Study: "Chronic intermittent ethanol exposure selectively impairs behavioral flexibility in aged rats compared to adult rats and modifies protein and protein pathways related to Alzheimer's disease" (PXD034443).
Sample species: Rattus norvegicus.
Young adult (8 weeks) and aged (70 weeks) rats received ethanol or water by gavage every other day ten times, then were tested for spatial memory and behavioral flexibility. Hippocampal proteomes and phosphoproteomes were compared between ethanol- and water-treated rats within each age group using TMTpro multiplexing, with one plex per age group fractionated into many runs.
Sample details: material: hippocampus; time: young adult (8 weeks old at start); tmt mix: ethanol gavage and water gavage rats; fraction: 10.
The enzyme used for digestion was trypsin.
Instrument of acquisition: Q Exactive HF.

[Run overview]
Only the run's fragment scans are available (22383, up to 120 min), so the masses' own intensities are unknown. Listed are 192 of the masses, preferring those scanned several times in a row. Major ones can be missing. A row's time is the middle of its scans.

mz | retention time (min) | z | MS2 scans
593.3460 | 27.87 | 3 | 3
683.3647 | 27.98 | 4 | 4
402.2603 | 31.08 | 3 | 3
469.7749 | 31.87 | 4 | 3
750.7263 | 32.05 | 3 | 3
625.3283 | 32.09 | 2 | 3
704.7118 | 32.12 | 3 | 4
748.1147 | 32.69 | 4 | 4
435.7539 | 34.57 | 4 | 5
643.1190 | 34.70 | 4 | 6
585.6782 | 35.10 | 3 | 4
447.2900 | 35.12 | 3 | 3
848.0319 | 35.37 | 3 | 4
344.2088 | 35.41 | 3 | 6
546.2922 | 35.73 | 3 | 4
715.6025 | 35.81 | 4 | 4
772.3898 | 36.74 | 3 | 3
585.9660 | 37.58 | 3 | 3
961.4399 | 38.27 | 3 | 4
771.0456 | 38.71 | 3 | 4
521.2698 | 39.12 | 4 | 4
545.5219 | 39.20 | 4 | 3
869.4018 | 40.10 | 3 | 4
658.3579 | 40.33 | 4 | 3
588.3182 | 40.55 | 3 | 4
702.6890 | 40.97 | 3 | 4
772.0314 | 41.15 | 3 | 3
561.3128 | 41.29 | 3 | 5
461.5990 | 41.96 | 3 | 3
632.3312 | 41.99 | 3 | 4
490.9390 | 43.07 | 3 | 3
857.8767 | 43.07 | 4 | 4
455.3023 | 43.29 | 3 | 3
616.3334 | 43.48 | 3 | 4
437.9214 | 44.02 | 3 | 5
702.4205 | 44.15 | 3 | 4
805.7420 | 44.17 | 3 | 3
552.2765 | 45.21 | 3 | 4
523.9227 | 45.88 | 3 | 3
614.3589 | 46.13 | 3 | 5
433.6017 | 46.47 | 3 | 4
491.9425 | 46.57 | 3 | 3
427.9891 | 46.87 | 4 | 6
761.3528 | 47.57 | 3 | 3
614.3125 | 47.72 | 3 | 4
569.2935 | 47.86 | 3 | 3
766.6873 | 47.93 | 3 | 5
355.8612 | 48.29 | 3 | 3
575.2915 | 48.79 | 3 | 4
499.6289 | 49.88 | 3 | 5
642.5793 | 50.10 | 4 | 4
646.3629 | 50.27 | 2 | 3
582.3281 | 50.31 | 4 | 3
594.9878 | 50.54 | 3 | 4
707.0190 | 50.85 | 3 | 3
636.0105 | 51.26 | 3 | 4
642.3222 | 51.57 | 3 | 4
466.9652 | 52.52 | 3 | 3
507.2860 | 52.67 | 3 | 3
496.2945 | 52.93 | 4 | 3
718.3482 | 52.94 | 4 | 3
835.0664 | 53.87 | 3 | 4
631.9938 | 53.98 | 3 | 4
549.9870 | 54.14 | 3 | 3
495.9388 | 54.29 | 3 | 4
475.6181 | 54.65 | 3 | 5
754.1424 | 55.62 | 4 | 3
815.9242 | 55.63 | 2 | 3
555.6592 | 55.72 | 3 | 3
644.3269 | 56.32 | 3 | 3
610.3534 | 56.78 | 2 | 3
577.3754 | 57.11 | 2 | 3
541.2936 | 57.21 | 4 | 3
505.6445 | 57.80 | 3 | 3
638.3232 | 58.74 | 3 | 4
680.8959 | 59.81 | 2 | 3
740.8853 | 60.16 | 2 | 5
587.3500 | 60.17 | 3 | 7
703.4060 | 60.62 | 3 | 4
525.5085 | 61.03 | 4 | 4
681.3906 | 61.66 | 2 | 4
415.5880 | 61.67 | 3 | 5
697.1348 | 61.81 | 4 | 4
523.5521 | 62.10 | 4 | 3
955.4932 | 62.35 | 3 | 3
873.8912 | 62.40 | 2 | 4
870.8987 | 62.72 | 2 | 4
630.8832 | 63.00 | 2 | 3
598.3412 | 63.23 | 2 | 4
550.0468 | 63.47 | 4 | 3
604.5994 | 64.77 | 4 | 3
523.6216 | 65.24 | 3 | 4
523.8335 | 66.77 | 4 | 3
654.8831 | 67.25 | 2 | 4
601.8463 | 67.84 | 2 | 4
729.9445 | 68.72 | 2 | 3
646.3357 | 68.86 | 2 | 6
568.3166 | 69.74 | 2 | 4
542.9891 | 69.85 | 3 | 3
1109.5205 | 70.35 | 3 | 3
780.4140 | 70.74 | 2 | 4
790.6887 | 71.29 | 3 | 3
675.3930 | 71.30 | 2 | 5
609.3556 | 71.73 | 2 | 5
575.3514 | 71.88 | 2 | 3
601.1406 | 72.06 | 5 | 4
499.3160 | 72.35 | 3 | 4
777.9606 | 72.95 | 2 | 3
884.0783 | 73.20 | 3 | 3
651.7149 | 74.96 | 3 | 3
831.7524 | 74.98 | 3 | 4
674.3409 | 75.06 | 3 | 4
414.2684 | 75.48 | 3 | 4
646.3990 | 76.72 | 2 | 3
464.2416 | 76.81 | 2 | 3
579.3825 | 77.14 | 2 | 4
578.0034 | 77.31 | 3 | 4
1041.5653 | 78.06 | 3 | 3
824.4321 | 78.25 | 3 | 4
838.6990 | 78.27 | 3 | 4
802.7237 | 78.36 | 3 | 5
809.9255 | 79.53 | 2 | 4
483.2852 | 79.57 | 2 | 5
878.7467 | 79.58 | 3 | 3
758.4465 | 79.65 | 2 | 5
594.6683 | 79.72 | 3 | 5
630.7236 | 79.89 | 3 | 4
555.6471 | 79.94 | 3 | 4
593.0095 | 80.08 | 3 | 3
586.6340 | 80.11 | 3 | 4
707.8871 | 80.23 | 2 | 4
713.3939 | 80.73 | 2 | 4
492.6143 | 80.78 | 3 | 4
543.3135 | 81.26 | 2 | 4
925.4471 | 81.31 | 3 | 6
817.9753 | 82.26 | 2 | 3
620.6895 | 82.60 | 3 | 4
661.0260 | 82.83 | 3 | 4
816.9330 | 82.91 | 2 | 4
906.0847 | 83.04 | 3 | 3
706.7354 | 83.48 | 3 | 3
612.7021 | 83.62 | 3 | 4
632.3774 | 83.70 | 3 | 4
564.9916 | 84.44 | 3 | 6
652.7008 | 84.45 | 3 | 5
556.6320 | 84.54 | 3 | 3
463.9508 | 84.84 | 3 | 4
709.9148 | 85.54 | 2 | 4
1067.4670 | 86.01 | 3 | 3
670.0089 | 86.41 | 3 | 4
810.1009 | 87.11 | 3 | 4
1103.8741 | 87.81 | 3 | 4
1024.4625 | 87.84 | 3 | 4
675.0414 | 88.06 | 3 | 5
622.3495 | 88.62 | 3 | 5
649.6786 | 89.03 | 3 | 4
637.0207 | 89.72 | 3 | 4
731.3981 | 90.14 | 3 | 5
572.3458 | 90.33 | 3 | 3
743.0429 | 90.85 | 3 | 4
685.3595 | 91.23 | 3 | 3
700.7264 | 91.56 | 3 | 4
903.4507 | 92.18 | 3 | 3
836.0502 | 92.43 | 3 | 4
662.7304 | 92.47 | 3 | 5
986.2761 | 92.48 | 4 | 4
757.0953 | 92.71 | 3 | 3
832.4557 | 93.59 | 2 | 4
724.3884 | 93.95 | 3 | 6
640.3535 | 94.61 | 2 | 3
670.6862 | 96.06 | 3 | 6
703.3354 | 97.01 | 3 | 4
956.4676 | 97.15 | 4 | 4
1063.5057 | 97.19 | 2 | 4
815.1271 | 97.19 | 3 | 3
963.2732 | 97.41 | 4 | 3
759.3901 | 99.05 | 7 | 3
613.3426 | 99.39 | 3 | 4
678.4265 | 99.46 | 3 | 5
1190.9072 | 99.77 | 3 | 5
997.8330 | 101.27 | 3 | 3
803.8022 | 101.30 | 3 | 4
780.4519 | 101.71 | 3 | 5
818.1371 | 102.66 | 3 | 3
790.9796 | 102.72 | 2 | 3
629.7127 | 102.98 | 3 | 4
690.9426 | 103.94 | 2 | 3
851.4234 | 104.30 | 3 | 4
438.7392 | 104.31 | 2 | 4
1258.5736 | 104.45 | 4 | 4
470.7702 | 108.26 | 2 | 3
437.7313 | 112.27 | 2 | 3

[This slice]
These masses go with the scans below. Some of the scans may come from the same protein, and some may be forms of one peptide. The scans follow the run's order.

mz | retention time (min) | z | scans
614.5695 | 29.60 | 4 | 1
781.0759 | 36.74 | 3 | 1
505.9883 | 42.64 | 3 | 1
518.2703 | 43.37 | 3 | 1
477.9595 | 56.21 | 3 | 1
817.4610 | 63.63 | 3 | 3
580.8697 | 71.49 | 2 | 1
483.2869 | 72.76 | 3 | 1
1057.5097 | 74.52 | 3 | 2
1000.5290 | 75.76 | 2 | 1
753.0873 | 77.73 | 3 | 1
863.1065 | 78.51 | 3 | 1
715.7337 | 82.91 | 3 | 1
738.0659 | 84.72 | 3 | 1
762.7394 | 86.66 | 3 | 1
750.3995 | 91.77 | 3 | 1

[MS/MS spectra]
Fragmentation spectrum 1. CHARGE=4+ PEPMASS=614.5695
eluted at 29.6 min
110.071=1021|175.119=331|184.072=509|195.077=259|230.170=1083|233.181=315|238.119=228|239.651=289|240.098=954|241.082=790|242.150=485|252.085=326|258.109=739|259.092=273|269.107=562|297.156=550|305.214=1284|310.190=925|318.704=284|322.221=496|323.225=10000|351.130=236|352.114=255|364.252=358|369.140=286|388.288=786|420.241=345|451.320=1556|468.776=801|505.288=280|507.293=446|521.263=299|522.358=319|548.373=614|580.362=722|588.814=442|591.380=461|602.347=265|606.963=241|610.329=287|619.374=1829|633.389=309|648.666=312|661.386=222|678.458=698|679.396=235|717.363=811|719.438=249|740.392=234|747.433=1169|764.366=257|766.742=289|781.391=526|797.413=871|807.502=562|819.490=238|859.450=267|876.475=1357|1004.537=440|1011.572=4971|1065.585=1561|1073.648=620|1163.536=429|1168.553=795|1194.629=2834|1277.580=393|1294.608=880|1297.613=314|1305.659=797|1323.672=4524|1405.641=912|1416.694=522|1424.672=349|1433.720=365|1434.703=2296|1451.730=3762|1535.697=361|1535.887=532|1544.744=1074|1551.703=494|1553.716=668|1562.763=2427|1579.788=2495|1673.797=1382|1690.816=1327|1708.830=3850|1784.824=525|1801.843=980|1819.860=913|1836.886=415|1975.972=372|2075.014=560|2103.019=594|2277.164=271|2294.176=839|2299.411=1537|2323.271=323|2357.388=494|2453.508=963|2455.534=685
Ranked matches:
#1 (tmtpro)-NSLQEQQEEEEEARK(tmtpro) (98%)
Fragment matches:
240.098	int(QE-H2O)
241.082	int(EE-H2O)
242.150	int(LQ)
258.109	int(QE)
259.092	int(EE)
305.214	intact tag
451.320	y1+
468.776	y5++
588.814	y7-H2O++
591.380	a3+
602.347	b3-NH3+
619.374	b3+
678.458	y3+
717.363	y9-H2O++
719.438	a4+
747.433	b4+
781.391	y10-H2O++
807.502	y4+
859.450	b5-NH3+
876.475	b5+
1004.537	b6+
1065.585	y6+
1194.629	y7+
1305.659	y8-H2O+
1323.672	y8+
1433.720	y9-H2O+
1434.703	y9-NH3+
1451.730	y9+
1562.763	y10-NH3+
1579.788	y10+
1690.816	y11-H2O+
1708.830	y11+
1819.860	y12-NH3+
1836.886	y12+

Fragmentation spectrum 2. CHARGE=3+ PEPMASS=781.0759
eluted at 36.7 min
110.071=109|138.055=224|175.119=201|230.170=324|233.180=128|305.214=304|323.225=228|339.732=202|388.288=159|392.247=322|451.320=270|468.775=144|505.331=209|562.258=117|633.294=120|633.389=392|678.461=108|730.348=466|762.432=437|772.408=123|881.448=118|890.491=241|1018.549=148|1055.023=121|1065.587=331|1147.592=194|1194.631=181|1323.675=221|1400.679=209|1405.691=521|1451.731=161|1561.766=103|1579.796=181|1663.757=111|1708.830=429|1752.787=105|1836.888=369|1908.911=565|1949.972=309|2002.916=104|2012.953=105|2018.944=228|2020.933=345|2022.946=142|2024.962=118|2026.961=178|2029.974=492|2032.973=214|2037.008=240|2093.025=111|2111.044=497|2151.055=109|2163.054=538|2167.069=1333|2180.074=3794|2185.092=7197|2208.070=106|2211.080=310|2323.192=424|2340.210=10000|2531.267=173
Against scan 1, this peptide measures about 114.04 Da lighter. The peaks in common include scan 1's y5++, y6+, y7+, y8+, y9+, y10+, y11+ and y12+. Shifted by that mass: that scan's b3+ to 505.331 (b2+ here), b4+ to 633.389 (b3+ here), b5+ to 762.432 (b4+ here), b6+ to 890.491 (b5+ here).
Ranked matches:
#1 (tmtpro)-SLQEQQEEEEEARK(tmtpro) (99%)
Fragment matches:
305.214	intact tag
339.732	y3++
392.247	b1+
451.320	y1+
468.775	y5++
505.331	b2+
633.389	b3+
678.461	y3+
762.432	b4+
890.491	b5+
1018.549	b6+
1065.587	y6+
1147.592	b7+
1194.631	y7+
1323.675	y8+
1451.731	y9+
1561.766	y10-H2O+
1579.796	y10+
1663.757	b11+
1708.830	y11+
1836.888	y12+
1949.972	y13+

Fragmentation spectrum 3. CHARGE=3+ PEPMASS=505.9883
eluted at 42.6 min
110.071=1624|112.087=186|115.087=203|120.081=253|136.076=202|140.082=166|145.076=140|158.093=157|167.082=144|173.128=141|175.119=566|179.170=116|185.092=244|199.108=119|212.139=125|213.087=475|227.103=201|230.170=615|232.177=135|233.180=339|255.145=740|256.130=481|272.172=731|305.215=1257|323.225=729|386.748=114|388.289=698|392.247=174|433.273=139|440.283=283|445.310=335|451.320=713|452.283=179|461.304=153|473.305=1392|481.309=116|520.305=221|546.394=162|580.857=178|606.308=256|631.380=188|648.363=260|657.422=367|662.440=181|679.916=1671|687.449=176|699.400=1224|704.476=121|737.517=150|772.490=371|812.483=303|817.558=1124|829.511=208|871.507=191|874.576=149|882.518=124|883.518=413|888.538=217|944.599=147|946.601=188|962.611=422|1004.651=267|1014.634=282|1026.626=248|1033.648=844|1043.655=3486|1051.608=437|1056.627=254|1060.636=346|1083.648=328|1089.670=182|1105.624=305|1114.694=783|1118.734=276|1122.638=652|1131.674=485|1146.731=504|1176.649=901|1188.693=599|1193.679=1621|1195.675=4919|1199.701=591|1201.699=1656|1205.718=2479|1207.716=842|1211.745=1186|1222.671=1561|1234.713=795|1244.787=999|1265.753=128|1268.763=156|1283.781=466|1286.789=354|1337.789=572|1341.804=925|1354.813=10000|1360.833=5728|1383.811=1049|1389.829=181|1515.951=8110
Ranked matches:
#1 (tmtpro)-PAPELK(tmtpro)PR (99%)
Fragment matches:
112.087	immonium R-NH3
158.093	y1-NH3+
175.119	y1+
255.145	y2-NH3+
272.172	y2+
305.215	intact tag
445.310	a2+
473.305	b2+
687.449	y3-NH3+
699.400	b4+
704.476	y3+
812.483	b5+
817.558	y4+
946.601	y5+
1026.626	y6-NH3+
1043.655	y6+
1114.694	y7+
1244.787	b6+
1515.951	parent+

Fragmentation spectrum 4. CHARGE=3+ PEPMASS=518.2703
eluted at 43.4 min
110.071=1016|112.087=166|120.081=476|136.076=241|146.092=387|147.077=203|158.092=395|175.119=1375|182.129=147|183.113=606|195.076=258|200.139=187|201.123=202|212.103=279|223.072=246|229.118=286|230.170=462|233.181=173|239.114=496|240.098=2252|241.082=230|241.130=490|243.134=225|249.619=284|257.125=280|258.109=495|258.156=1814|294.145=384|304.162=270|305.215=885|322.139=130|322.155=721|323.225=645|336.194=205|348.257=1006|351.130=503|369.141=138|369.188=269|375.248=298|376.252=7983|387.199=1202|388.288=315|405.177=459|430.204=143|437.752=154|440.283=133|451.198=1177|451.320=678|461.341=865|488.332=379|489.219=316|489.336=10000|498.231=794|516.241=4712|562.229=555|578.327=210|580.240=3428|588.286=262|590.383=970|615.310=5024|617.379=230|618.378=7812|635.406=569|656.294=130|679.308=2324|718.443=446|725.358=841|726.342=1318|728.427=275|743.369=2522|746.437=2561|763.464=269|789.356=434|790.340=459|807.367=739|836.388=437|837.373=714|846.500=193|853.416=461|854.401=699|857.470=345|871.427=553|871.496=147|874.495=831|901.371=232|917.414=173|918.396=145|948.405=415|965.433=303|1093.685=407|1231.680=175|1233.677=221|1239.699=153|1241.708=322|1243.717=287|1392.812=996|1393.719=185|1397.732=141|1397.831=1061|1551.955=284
Ranked matches:
#1 (tmtpro)-ALEQQVEEM(ox)R (99%)
Fragment matches:
112.087	immonium R-NH3
158.092	y1-NH3+
175.119	y1+
201.123	int(VE-CO)
229.118	int(VE)
240.098	int(EQ-H2O)
243.134	int(LE)
257.125	int(QQ)
258.109	int(EQ)
258.156	y2-CH4SO+
305.215	intact tag
322.155	y2+
348.257	a1+
376.252	b1+
387.199	y3-CH4SO+
451.198	y3+
461.341	a2+
489.336	b2+
516.241	y4-CH4SO+
562.229	y4-H2O+
580.240	y4+
590.383	a3+
615.310	y5-CH4SO+
618.378	b3+
679.308	y5+
718.443	a4+
728.427	b4-H2O+
743.369	y6-CH4SO+
746.437	b4+
789.356	y6-H2O+
790.340	y6-NH3+
807.367	y6+
846.500	a5+
857.470	b5-NH3+
871.427	y7-CH4SO+
874.495	b5+
917.414	y7-H2O+
918.396	y7-NH3+

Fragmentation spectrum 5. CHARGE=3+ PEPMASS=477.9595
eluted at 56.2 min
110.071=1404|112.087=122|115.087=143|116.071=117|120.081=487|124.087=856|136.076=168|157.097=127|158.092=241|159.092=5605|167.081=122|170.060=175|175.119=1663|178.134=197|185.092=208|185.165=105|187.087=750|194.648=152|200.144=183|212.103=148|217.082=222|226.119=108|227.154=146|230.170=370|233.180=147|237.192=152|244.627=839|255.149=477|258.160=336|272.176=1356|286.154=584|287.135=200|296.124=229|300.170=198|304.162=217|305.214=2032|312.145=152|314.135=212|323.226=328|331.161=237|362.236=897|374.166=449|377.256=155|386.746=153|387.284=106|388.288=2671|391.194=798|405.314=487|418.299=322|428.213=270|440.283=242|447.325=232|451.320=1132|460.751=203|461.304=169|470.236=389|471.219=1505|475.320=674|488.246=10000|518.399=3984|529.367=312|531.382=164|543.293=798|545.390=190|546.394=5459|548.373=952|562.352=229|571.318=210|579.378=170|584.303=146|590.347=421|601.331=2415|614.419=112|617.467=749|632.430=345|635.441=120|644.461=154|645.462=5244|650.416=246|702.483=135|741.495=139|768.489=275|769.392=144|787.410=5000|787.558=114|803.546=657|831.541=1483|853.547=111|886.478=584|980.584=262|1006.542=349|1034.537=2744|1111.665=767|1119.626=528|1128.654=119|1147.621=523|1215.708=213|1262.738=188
Ranked matches:
#1 K(tmtpro)LVWIPSER (95%)
Fragment matches:
112.087	immonium R-NH3
157.097	int(PS-CO)
158.092	y1-NH3+
159.092	immonium W
167.081	int(PS-H2O)
175.119	y1+
185.092	int(PS)
217.082	int(SE)
244.627	y4++
272.176	int(WI-CO)
286.154	y2-H2O+
287.135	y2-NH3+
296.124	int(PSE-H2O)
300.170	int(WI)
304.162	y2+
305.214	intact tag
314.135	int(PSE)
374.166	y3-NH3+
391.194	y3+
405.314	a1+
470.236	y4-H2O+
471.219	y4-NH3+
488.246	y4+
518.399	a2+
529.367	b2-NH3+
546.394	b2+
584.303	y5-NH3+
601.331	y5+
617.467	a3+
645.462	b3+
769.392	y6-H2O+
787.410	y6+
803.546	a4+
831.541	b4+
886.478	y7+

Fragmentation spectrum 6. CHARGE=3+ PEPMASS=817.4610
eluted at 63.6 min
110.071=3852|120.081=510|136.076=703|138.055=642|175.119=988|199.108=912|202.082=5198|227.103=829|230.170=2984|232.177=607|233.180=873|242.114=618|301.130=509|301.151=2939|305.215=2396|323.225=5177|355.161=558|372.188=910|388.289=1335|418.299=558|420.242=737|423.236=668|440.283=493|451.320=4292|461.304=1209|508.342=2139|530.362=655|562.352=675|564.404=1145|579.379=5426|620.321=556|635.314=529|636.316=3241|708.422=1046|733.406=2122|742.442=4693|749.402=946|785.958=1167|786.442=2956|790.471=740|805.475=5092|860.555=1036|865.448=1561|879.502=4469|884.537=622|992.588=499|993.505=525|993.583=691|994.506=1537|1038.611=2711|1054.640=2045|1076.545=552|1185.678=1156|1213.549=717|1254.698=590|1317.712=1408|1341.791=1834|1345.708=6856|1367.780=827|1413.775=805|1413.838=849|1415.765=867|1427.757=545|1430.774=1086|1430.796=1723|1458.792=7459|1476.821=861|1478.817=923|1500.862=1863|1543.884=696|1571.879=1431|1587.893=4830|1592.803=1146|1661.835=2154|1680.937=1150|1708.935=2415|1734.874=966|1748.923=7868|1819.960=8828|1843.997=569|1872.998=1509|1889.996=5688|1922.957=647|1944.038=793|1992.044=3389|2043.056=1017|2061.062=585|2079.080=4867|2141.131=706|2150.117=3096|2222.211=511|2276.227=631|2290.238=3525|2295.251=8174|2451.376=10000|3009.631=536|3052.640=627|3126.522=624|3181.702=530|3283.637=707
Ranked matches:
#1 (tmtpro)-DK(tmtpro)ADFC(cam)IIHYAGK(tmtpro) (99%)
Fragment matches:
110.071	immonium H
120.081	immonium F
136.076	immonium Y
305.215	intact tag
420.242	b1+
451.320	y1+
508.342	y2+
562.352	y3-NH3+
579.379	y3+
742.442	y4+
786.442	b8++
879.502	y5+
992.588	y6+
1038.611	b4+
1185.678	b5+
1317.712	a6+
1345.708	b6+
1430.796	a7+
1458.792	b7+
1543.884	a8+
1571.879	b8+
1680.937	a9+
1708.935	b9+

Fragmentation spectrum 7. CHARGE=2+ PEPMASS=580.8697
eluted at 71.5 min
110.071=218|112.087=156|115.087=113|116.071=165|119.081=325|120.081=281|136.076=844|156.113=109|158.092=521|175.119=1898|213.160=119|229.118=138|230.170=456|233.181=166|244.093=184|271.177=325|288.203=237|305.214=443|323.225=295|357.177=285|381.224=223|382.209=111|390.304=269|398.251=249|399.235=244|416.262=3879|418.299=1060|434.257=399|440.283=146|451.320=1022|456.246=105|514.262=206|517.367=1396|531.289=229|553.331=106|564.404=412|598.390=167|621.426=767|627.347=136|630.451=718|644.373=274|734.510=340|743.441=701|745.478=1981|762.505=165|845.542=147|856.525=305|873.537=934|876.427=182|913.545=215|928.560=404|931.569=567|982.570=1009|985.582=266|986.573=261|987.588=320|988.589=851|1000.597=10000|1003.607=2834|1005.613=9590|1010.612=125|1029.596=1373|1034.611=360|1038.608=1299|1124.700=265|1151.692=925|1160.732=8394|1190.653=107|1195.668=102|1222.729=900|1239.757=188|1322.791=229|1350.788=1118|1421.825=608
Ranked matches:
#1 (tmtpro)-LVLDQLR (99%)
Fragment matches:
112.087	immonium R-NH3
158.092	y1-NH3+
175.119	y1+
271.177	y2-NH3+
288.203	y2+
305.214	intact tag
357.177	int(LDQ)
390.304	a1+
398.251	y3-H2O+
399.235	y3-NH3+
416.262	y3+
418.299	b1+
456.246	int(VLDQ)
514.262	y4-NH3+
517.367	b2+
531.289	y4+
627.347	y5-NH3+
630.451	b3+
644.373	y5+
743.441	y6+
745.478	b4+
845.542	a5+
873.537	b5+
1160.732	parent+

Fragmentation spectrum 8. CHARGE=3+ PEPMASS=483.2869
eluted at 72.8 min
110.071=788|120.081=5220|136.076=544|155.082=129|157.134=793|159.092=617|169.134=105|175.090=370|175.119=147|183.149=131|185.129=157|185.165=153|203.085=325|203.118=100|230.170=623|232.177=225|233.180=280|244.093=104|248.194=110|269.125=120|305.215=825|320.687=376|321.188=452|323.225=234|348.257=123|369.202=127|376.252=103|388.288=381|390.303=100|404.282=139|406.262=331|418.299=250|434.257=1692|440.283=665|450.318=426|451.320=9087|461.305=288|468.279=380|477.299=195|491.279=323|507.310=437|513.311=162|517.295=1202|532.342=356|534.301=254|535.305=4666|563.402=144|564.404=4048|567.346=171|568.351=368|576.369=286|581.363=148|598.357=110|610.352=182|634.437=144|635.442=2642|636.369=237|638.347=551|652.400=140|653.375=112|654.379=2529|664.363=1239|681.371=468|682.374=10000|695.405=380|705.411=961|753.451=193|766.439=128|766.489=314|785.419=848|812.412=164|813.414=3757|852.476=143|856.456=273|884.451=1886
Ranked matches:
#1 (tmtpro)-ETFMALK(tmtpro) (99%)
Fragment matches:
120.081	immonium F
157.134	int(AL-CO)
175.090	int(MA-CO)
185.129	int(AL)
203.085	int(MA)
305.215	intact tag
406.262	a1+
434.257	b1+
451.320	y1+
507.310	a2+
517.295	b2-H2O+
535.305	b2+
564.404	y2+
635.442	y3+
654.379	a3+
664.363	b3-H2O+
682.374	b3+
766.489	y4+
785.419	a4+
813.414	b4+
856.456	a5+
884.451	b5+

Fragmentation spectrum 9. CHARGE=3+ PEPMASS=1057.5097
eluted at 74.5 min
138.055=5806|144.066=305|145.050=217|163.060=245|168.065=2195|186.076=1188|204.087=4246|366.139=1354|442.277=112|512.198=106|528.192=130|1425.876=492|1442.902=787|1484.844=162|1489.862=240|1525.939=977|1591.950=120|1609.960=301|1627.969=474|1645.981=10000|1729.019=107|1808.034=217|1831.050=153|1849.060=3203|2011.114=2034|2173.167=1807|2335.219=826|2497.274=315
Ranked matches: no reliable match

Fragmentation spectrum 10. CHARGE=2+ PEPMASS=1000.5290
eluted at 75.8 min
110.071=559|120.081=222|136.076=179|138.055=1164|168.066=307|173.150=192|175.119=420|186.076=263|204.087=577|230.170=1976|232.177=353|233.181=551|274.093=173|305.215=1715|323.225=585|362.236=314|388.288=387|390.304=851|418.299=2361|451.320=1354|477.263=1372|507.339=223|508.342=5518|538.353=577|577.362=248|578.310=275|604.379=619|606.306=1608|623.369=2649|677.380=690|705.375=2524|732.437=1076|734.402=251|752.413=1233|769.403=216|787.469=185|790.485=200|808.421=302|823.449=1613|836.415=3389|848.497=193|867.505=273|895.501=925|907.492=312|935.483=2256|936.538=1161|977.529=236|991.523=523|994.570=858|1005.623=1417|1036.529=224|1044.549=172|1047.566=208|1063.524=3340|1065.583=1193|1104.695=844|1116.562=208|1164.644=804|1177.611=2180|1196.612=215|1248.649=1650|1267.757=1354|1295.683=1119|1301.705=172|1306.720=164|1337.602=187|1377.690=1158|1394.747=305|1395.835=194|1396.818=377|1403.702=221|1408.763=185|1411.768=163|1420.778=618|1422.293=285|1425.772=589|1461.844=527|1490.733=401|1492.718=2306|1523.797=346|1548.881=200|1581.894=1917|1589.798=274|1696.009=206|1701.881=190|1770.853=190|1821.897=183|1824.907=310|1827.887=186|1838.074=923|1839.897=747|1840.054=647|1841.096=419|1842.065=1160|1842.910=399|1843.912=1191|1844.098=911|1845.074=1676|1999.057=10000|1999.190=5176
Ranked matches:
#1 (tmtpro)-GDEVMVELAEN(deam)GK(tmtpro) (99%)
Fragment matches:
305.215	intact tag
362.236	b1+
451.320	y1+
477.263	b2+
508.342	y2+
578.310	a3+
606.306	b3+
623.369	y3+
677.380	a4+
705.375	b4+
734.402	y4-H2O+
752.413	y4+
808.421	a5+
823.449	y5+
836.415	b5+
907.492	a6+
935.483	b6+
936.538	y6+
991.523	parent-H2O++
1047.566	y7-H2O+
1065.583	y7+
1164.644	y8+
1177.611	b8+
1248.649	b9+
1295.683	y9+
1377.690	b10+
1394.747	y10+
1492.718	b11+
1523.797	y11+

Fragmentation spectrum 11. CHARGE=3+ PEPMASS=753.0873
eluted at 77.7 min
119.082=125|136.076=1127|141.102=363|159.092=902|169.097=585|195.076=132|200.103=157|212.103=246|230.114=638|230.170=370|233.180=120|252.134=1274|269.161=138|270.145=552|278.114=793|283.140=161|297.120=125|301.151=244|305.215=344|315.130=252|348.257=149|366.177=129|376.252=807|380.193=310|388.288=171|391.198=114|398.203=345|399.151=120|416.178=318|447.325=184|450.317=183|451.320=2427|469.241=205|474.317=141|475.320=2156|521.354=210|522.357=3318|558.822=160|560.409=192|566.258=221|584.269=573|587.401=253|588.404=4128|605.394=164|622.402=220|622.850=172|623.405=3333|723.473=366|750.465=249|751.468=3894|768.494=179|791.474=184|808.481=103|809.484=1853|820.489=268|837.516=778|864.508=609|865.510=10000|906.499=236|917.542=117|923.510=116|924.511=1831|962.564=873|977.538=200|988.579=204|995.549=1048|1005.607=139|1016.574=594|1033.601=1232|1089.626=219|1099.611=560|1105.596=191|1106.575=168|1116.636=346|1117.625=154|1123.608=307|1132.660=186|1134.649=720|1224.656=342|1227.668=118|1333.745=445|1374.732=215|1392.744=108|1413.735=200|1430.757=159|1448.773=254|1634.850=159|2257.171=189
Ranked matches:
#1 (tmtpro)-AVIYNPATQADWTAK(tmtpro) (99%)
Fragment matches:
136.076	immonium Y
141.102	int(PA-CO)
159.092	immonium W
169.097	int(PA)
200.103	int(QA)
212.103	int(NP)
230.114	int(TQ)
252.134	int(PAT-H2O)
270.145	int(PAT)
278.114	int(YN)
283.140	int(NPA)
301.151	int(ATQ)
305.215	intact tag
315.130	int(QAD)
348.257	a1+
376.252	b1+
391.198	int(IYN)
398.203	int(PATQ)
416.178	int(TQAD)
447.325	a2+
451.320	y1+
469.241	int(PATQA)
475.320	b2+
522.357	y2+
560.409	a3+
584.269	int(PATQAD)
588.404	b3+
605.394	y3-H2O+
623.405	y3+
723.473	a4+
751.468	b4+
791.474	y4-H2O+
809.484	y4+
837.516	a5+
865.510	b5+
906.499	y5-H2O+
924.511	y5+
962.564	b6+
977.538	y6-H2O+
995.549	y6+
1005.607	a7+
1016.574	b7-NH3+
1033.601	b7+
1105.596	y7-H2O+
1106.575	y7-NH3+
1116.636	b8-H2O+
1117.625	b8-NH3+
1123.608	y7+
1134.649	b8+
1224.656	y8+
1333.745	b10+
1374.732	y10-H2O+
1392.744	y10+
1430.757	b11-H2O+
1448.773	b11+
1634.850	b12+

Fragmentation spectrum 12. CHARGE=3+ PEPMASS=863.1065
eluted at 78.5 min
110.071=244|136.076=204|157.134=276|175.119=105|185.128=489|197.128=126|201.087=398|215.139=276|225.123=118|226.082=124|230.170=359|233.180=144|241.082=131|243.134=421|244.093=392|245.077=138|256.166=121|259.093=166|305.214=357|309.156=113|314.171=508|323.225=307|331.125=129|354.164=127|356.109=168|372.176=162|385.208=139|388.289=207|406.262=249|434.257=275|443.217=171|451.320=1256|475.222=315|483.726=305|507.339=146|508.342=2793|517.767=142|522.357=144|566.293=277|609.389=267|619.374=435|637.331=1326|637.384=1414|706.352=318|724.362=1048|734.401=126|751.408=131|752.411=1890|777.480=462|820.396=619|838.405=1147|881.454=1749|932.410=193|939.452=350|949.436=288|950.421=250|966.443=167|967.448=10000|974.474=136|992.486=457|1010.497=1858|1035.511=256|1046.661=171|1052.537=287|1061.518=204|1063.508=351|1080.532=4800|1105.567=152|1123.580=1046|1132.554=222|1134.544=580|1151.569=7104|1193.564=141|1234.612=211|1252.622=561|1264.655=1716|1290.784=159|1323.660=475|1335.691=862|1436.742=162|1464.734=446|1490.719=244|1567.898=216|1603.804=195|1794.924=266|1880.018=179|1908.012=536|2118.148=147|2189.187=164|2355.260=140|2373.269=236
Ranked matches:
#1 (tmtpro)-TC(cam)ASNELALAELEEDEGK(tmtpro) (99%)
Fragment matches:
157.134	int(LA-CO)
185.128	int(LA)
201.087	int(AE)
215.139	int(EL-CO)
225.123	int(EL-H2O)
226.082	int(NE-H2O)
241.082	int(EE-H2O)
243.134	int(EL)
244.093	int(NE)
245.077	int(ED)
256.166	int(ALA)
259.093	int(EE)
305.214	intact tag
314.171	int(ELA)
331.125	int(SNE)
354.164	int(ELE-H2O)
372.176	int(ELE)
385.208	int(ALAE)
406.262	b1+
443.217	int(AELE)
451.320	y1+
508.342	y2+
566.293	b2+
619.374	y3-H2O+
637.331	b3+
637.384	y3+
706.352	b4-H2O+
724.362	b4+
734.401	y4-H2O+
752.411	y4+
820.396	b5-H2O+
838.405	b5+
881.454	y5+
939.452	a6+
949.436	b6-H2O+
950.421	b6-NH3+
967.448	b6+
992.486	y6-H2O+
1010.497	y6+
1052.537	a7+
1063.508	b7-NH3+
1080.532	b7+
1105.567	y7-H2O+
1123.580	y7+
1134.544	b8-NH3+
1151.569	b8+
1234.612	y8-H2O+
1252.622	y8+
1264.655	b9+
1323.660	y9+
1335.691	b10+
1436.742	y10+
1464.734	b11+

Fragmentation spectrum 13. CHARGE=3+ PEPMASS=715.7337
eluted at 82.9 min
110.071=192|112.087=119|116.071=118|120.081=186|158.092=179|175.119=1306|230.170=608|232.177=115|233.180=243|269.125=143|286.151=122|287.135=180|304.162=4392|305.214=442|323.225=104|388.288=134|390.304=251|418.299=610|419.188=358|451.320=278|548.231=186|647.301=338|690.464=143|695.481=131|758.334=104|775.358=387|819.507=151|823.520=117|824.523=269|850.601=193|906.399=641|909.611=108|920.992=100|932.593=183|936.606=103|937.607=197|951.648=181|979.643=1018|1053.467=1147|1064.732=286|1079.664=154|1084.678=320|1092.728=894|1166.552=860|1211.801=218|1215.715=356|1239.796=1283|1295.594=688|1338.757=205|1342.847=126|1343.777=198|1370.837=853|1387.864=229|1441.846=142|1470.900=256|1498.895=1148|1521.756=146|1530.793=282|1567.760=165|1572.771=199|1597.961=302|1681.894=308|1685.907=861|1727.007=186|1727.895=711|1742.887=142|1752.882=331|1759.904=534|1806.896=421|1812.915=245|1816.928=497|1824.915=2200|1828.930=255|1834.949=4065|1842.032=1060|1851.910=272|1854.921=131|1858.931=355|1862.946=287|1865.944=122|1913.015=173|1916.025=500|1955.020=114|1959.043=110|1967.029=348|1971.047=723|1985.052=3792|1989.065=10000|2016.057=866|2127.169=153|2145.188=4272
Ranked matches:
#1 (tmtpro)-LK(tmtpro)EIFMQVEDER (99%)
Fragment matches:
112.087	immonium R-NH3
120.081	immonium F
158.092	y1-NH3+
175.119	y1+
286.151	y2-H2O+
287.135	y2-NH3+
304.162	y2+
305.214	intact tag
390.304	a1+
418.299	b1+
419.188	y3+
548.231	y4+
647.301	y5+
758.334	y6-NH3+
775.358	y6+
850.601	b2+
906.399	y7+
951.648	a3+
979.643	b3+
1053.467	y8+
1064.732	a4+
1092.728	b4+
1166.552	y9+
1211.801	a5+
1239.796	b5+
1295.594	y10+
1342.847	a6+
1370.837	b6+
1470.900	a7+
1498.895	b7+
1597.961	b8+
1727.007	b9+
1727.895	y11+
1842.032	b10+
2145.188	parent+

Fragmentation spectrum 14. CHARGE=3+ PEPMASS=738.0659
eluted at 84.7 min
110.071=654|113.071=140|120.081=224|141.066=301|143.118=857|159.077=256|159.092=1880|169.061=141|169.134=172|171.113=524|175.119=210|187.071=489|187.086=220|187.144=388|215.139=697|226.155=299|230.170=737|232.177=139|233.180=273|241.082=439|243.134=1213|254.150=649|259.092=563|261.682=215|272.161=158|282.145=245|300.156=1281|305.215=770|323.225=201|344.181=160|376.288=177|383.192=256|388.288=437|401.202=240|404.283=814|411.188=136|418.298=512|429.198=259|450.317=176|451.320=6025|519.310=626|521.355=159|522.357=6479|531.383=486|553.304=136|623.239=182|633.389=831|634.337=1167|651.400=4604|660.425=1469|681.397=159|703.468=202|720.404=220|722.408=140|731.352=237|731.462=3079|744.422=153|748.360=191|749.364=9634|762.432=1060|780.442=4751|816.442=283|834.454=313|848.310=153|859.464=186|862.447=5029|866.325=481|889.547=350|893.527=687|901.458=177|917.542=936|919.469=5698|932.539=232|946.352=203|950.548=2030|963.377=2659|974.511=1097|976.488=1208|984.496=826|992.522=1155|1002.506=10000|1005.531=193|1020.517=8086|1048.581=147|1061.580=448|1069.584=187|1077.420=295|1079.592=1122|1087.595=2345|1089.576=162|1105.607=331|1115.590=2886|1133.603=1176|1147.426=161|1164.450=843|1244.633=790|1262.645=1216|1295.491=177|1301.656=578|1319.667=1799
Ranked matches:
#1 (tmtpro)-VDDDLGTIEGLEEAK(tmtpro) (99%)
Fragment matches:
141.066	int(GT-H2O)
143.118	int(LG-CO)
159.077	int(GT)
169.061	int(EG-H2O)
171.113	int(LG)
187.071	int(EG)
187.144	int(TI-CO)
215.139	int(TI)
241.082	int(EE-H2O)
243.134	int(IE)
254.150	int(LGT-H2O)
259.092	int(EE)
261.682	y2++
272.161	int(LGT)
282.145	int(IEG-H2O)
300.156	int(IEG)
305.215	intact tag
344.181	int(TIE)
376.288	a1+
401.202	int(GTIE)
404.283	b1+
429.198	int(EGLE)
451.320	y1+
519.310	b2+
522.357	y2+
633.389	y3-H2O+
634.337	b3+
651.400	y3+
731.352	b4-H2O+
749.364	b4+
762.432	y4-H2O+
780.442	y4+
834.454	a5+
862.447	b5+
893.527	y5+
901.458	b6-H2O+
919.469	b6+
932.539	y6-H2O+
950.548	y6+
992.522	a7+
1002.506	b7-H2O+
1020.517	b7+
1061.580	y7-H2O+
1079.592	y7+
1105.607	a8+
1115.590	b8-H2O+
1133.603	b8+
1244.633	b9-H2O+
1262.645	b9+
1301.656	b10-H2O+
1319.667	b10+

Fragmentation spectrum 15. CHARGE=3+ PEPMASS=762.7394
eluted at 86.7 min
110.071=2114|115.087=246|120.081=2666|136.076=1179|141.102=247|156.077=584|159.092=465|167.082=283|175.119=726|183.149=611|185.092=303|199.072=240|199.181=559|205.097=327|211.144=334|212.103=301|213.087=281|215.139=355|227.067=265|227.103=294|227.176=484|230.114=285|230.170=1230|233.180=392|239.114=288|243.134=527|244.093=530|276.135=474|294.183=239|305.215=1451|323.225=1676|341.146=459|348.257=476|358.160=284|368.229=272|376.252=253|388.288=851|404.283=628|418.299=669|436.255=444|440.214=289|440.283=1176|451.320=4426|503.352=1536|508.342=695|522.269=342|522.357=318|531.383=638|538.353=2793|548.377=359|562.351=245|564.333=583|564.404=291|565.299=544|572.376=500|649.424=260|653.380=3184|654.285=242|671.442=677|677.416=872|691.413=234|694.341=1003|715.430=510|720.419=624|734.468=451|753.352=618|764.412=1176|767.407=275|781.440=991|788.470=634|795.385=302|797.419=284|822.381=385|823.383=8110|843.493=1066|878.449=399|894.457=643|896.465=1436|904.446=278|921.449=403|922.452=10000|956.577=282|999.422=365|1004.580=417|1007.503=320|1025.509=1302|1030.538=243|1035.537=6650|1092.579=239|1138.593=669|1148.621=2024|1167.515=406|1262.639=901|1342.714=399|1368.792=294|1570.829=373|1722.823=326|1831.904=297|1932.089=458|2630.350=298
Ranked matches:
#1 (tmtpro)-MEEEVLLLEDQN(deam)SK(tmtpro) (99%)
Fragment matches:
199.181	int(LL-CO)
215.139	int(LE-CO)
227.176	int(LL)
243.134	int(LE)
244.093	int(DQ)
305.215	intact tag
358.160	int(EEV)
436.255	b1+
451.320	y1+
538.353	y2+
565.299	b2+
653.380	y3+
694.341	b3+
764.412	y4-NH3+
781.440	y4+
795.385	a4+
823.383	b4+
878.449	y5-H2O+
894.457	a5+
896.465	y5+
904.446	b5-H2O+
922.452	b5+
1007.503	y6-H2O+
1025.509	y6+
1035.537	b6+
1138.593	y7+
1148.621	b7+

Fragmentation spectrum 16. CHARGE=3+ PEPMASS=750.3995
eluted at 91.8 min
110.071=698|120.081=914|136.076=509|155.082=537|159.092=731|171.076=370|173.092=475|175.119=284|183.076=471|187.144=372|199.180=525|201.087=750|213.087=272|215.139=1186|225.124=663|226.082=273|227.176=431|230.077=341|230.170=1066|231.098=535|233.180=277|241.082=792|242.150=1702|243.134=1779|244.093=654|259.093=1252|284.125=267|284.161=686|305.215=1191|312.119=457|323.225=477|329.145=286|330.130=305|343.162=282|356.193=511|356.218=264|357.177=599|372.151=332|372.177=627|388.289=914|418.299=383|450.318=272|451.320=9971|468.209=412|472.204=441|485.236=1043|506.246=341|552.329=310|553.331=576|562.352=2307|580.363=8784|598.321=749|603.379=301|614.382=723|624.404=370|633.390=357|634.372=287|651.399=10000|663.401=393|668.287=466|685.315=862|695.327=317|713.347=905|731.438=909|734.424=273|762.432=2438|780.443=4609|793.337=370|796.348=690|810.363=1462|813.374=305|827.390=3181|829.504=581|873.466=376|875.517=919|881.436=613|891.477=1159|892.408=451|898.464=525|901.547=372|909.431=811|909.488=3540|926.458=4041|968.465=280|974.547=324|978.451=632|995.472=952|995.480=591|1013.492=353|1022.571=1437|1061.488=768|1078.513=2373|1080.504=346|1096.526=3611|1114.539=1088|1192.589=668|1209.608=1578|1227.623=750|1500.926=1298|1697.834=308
Ranked matches:
#1 LQNELDNVSTLLEEAEK(tmtpro) (99%)
Fragment matches:
173.092	int(EA-CO)
183.076	int(EA-H2O)
187.144	int(TL-CO)
199.180	int(LL-CO)
201.087	int(EA)
215.139	int(TL)
225.124	b2-NH3+
226.082	int(NE-H2O)
227.176	int(LL)
230.077	int(DN)
231.098	int(EE-CO)
241.082	int(EE-H2O)
242.150	b2+
243.134	int(EL)
244.093	int(NE)
259.093	int(EE)
305.215	intact tag
312.119	int(EEA-H2O)
329.145	int(DNV)
330.130	int(EEA)
343.162	int(LDN)
356.193	b3+
356.218	int(LLE)
357.177	int(NEL)
372.151	int(QNE)
372.177	int(LEE)
451.320	y1+
468.209	b4-NH3+
472.204	int(NELD)
485.236	b4+
562.352	y2-H2O+
580.363	y2+
598.321	b5+
633.390	y3-H2O+
634.372	y3-NH3+
651.399	y3+
713.347	b6+
762.432	y4-H2O+
780.443	y4+
810.363	b7-NH3+
827.390	b7+
891.477	y5-H2O+
898.464	a8+
909.431	b8-NH3+
909.488	y5+
926.458	b8+
995.480	b9-H2O+
1013.492	b9+
1022.571	y6+
1096.526	b10-H2O+
1114.539	b10+
1209.608	b11-H2O+
1227.623	b11+

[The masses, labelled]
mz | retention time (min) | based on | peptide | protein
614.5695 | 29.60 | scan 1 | (tmtpro)-NSLQEQQEEEEEARK(tmtpro) | Myh10
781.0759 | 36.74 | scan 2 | (tmtpro)-SLQEQQEEEEEARK(tmtpro) | Myh10
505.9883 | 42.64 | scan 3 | (tmtpro)-PAPELK(tmtpro)PR | Ncan
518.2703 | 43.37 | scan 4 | (tmtpro)-ALEQQVEEM(ox)R | Myh10
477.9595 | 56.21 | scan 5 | K(tmtpro)LVWIPSER | Myh10
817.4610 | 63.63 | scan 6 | (tmtpro)-DK(tmtpro)ADFC(cam)IIHYAGK(tmtpro) | Myh10 (or a close relative)
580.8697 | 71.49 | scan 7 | (tmtpro)-LVLDQLR | Myh10 (or a close relative)
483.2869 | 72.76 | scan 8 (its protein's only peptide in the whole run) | (tmtpro)-ETFMALK(tmtpro) | Casp3 (rests on one peptide)
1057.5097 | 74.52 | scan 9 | unassigned | -
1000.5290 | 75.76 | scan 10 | (tmtpro)-GDEVMVELAEN(deam)GK(tmtpro) | Myh10
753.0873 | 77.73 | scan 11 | (tmtpro)-AVIYNPATQADWTAK(tmtpro) | Myh10
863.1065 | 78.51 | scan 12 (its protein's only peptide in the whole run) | (tmtpro)-TC(cam)ASNELALAELEEDEGK(tmtpro) | Rab15 (rests on one peptide)
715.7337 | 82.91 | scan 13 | (tmtpro)-LK(tmtpro)EIFMQVEDER | Myh10
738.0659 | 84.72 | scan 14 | (tmtpro)-VDDDLGTIEGLEEAK(tmtpro) | Myh10
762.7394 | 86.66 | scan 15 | (tmtpro)-MEEEVLLLEDQN(deam)SK(tmtpro) | Myh10
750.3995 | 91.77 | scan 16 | LQNELDNVSTLLEEAEK(tmtpro) | Myh10

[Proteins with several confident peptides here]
- Scans 1, 2, 4, 5, 6, 7, 10, 11, 13, 14, 15 and 16: 12 peptides of Myosin-10 (Myh10, Q9JLT0). These scans cover residues 19-42, 55-67, 571-583, 694-700, 983-996, 1285-1301, 1346-1360, 1380-1394, 1536-1545 and 1851-1862 of its 1976 residues. 2 of the peptides could also come from a close relative.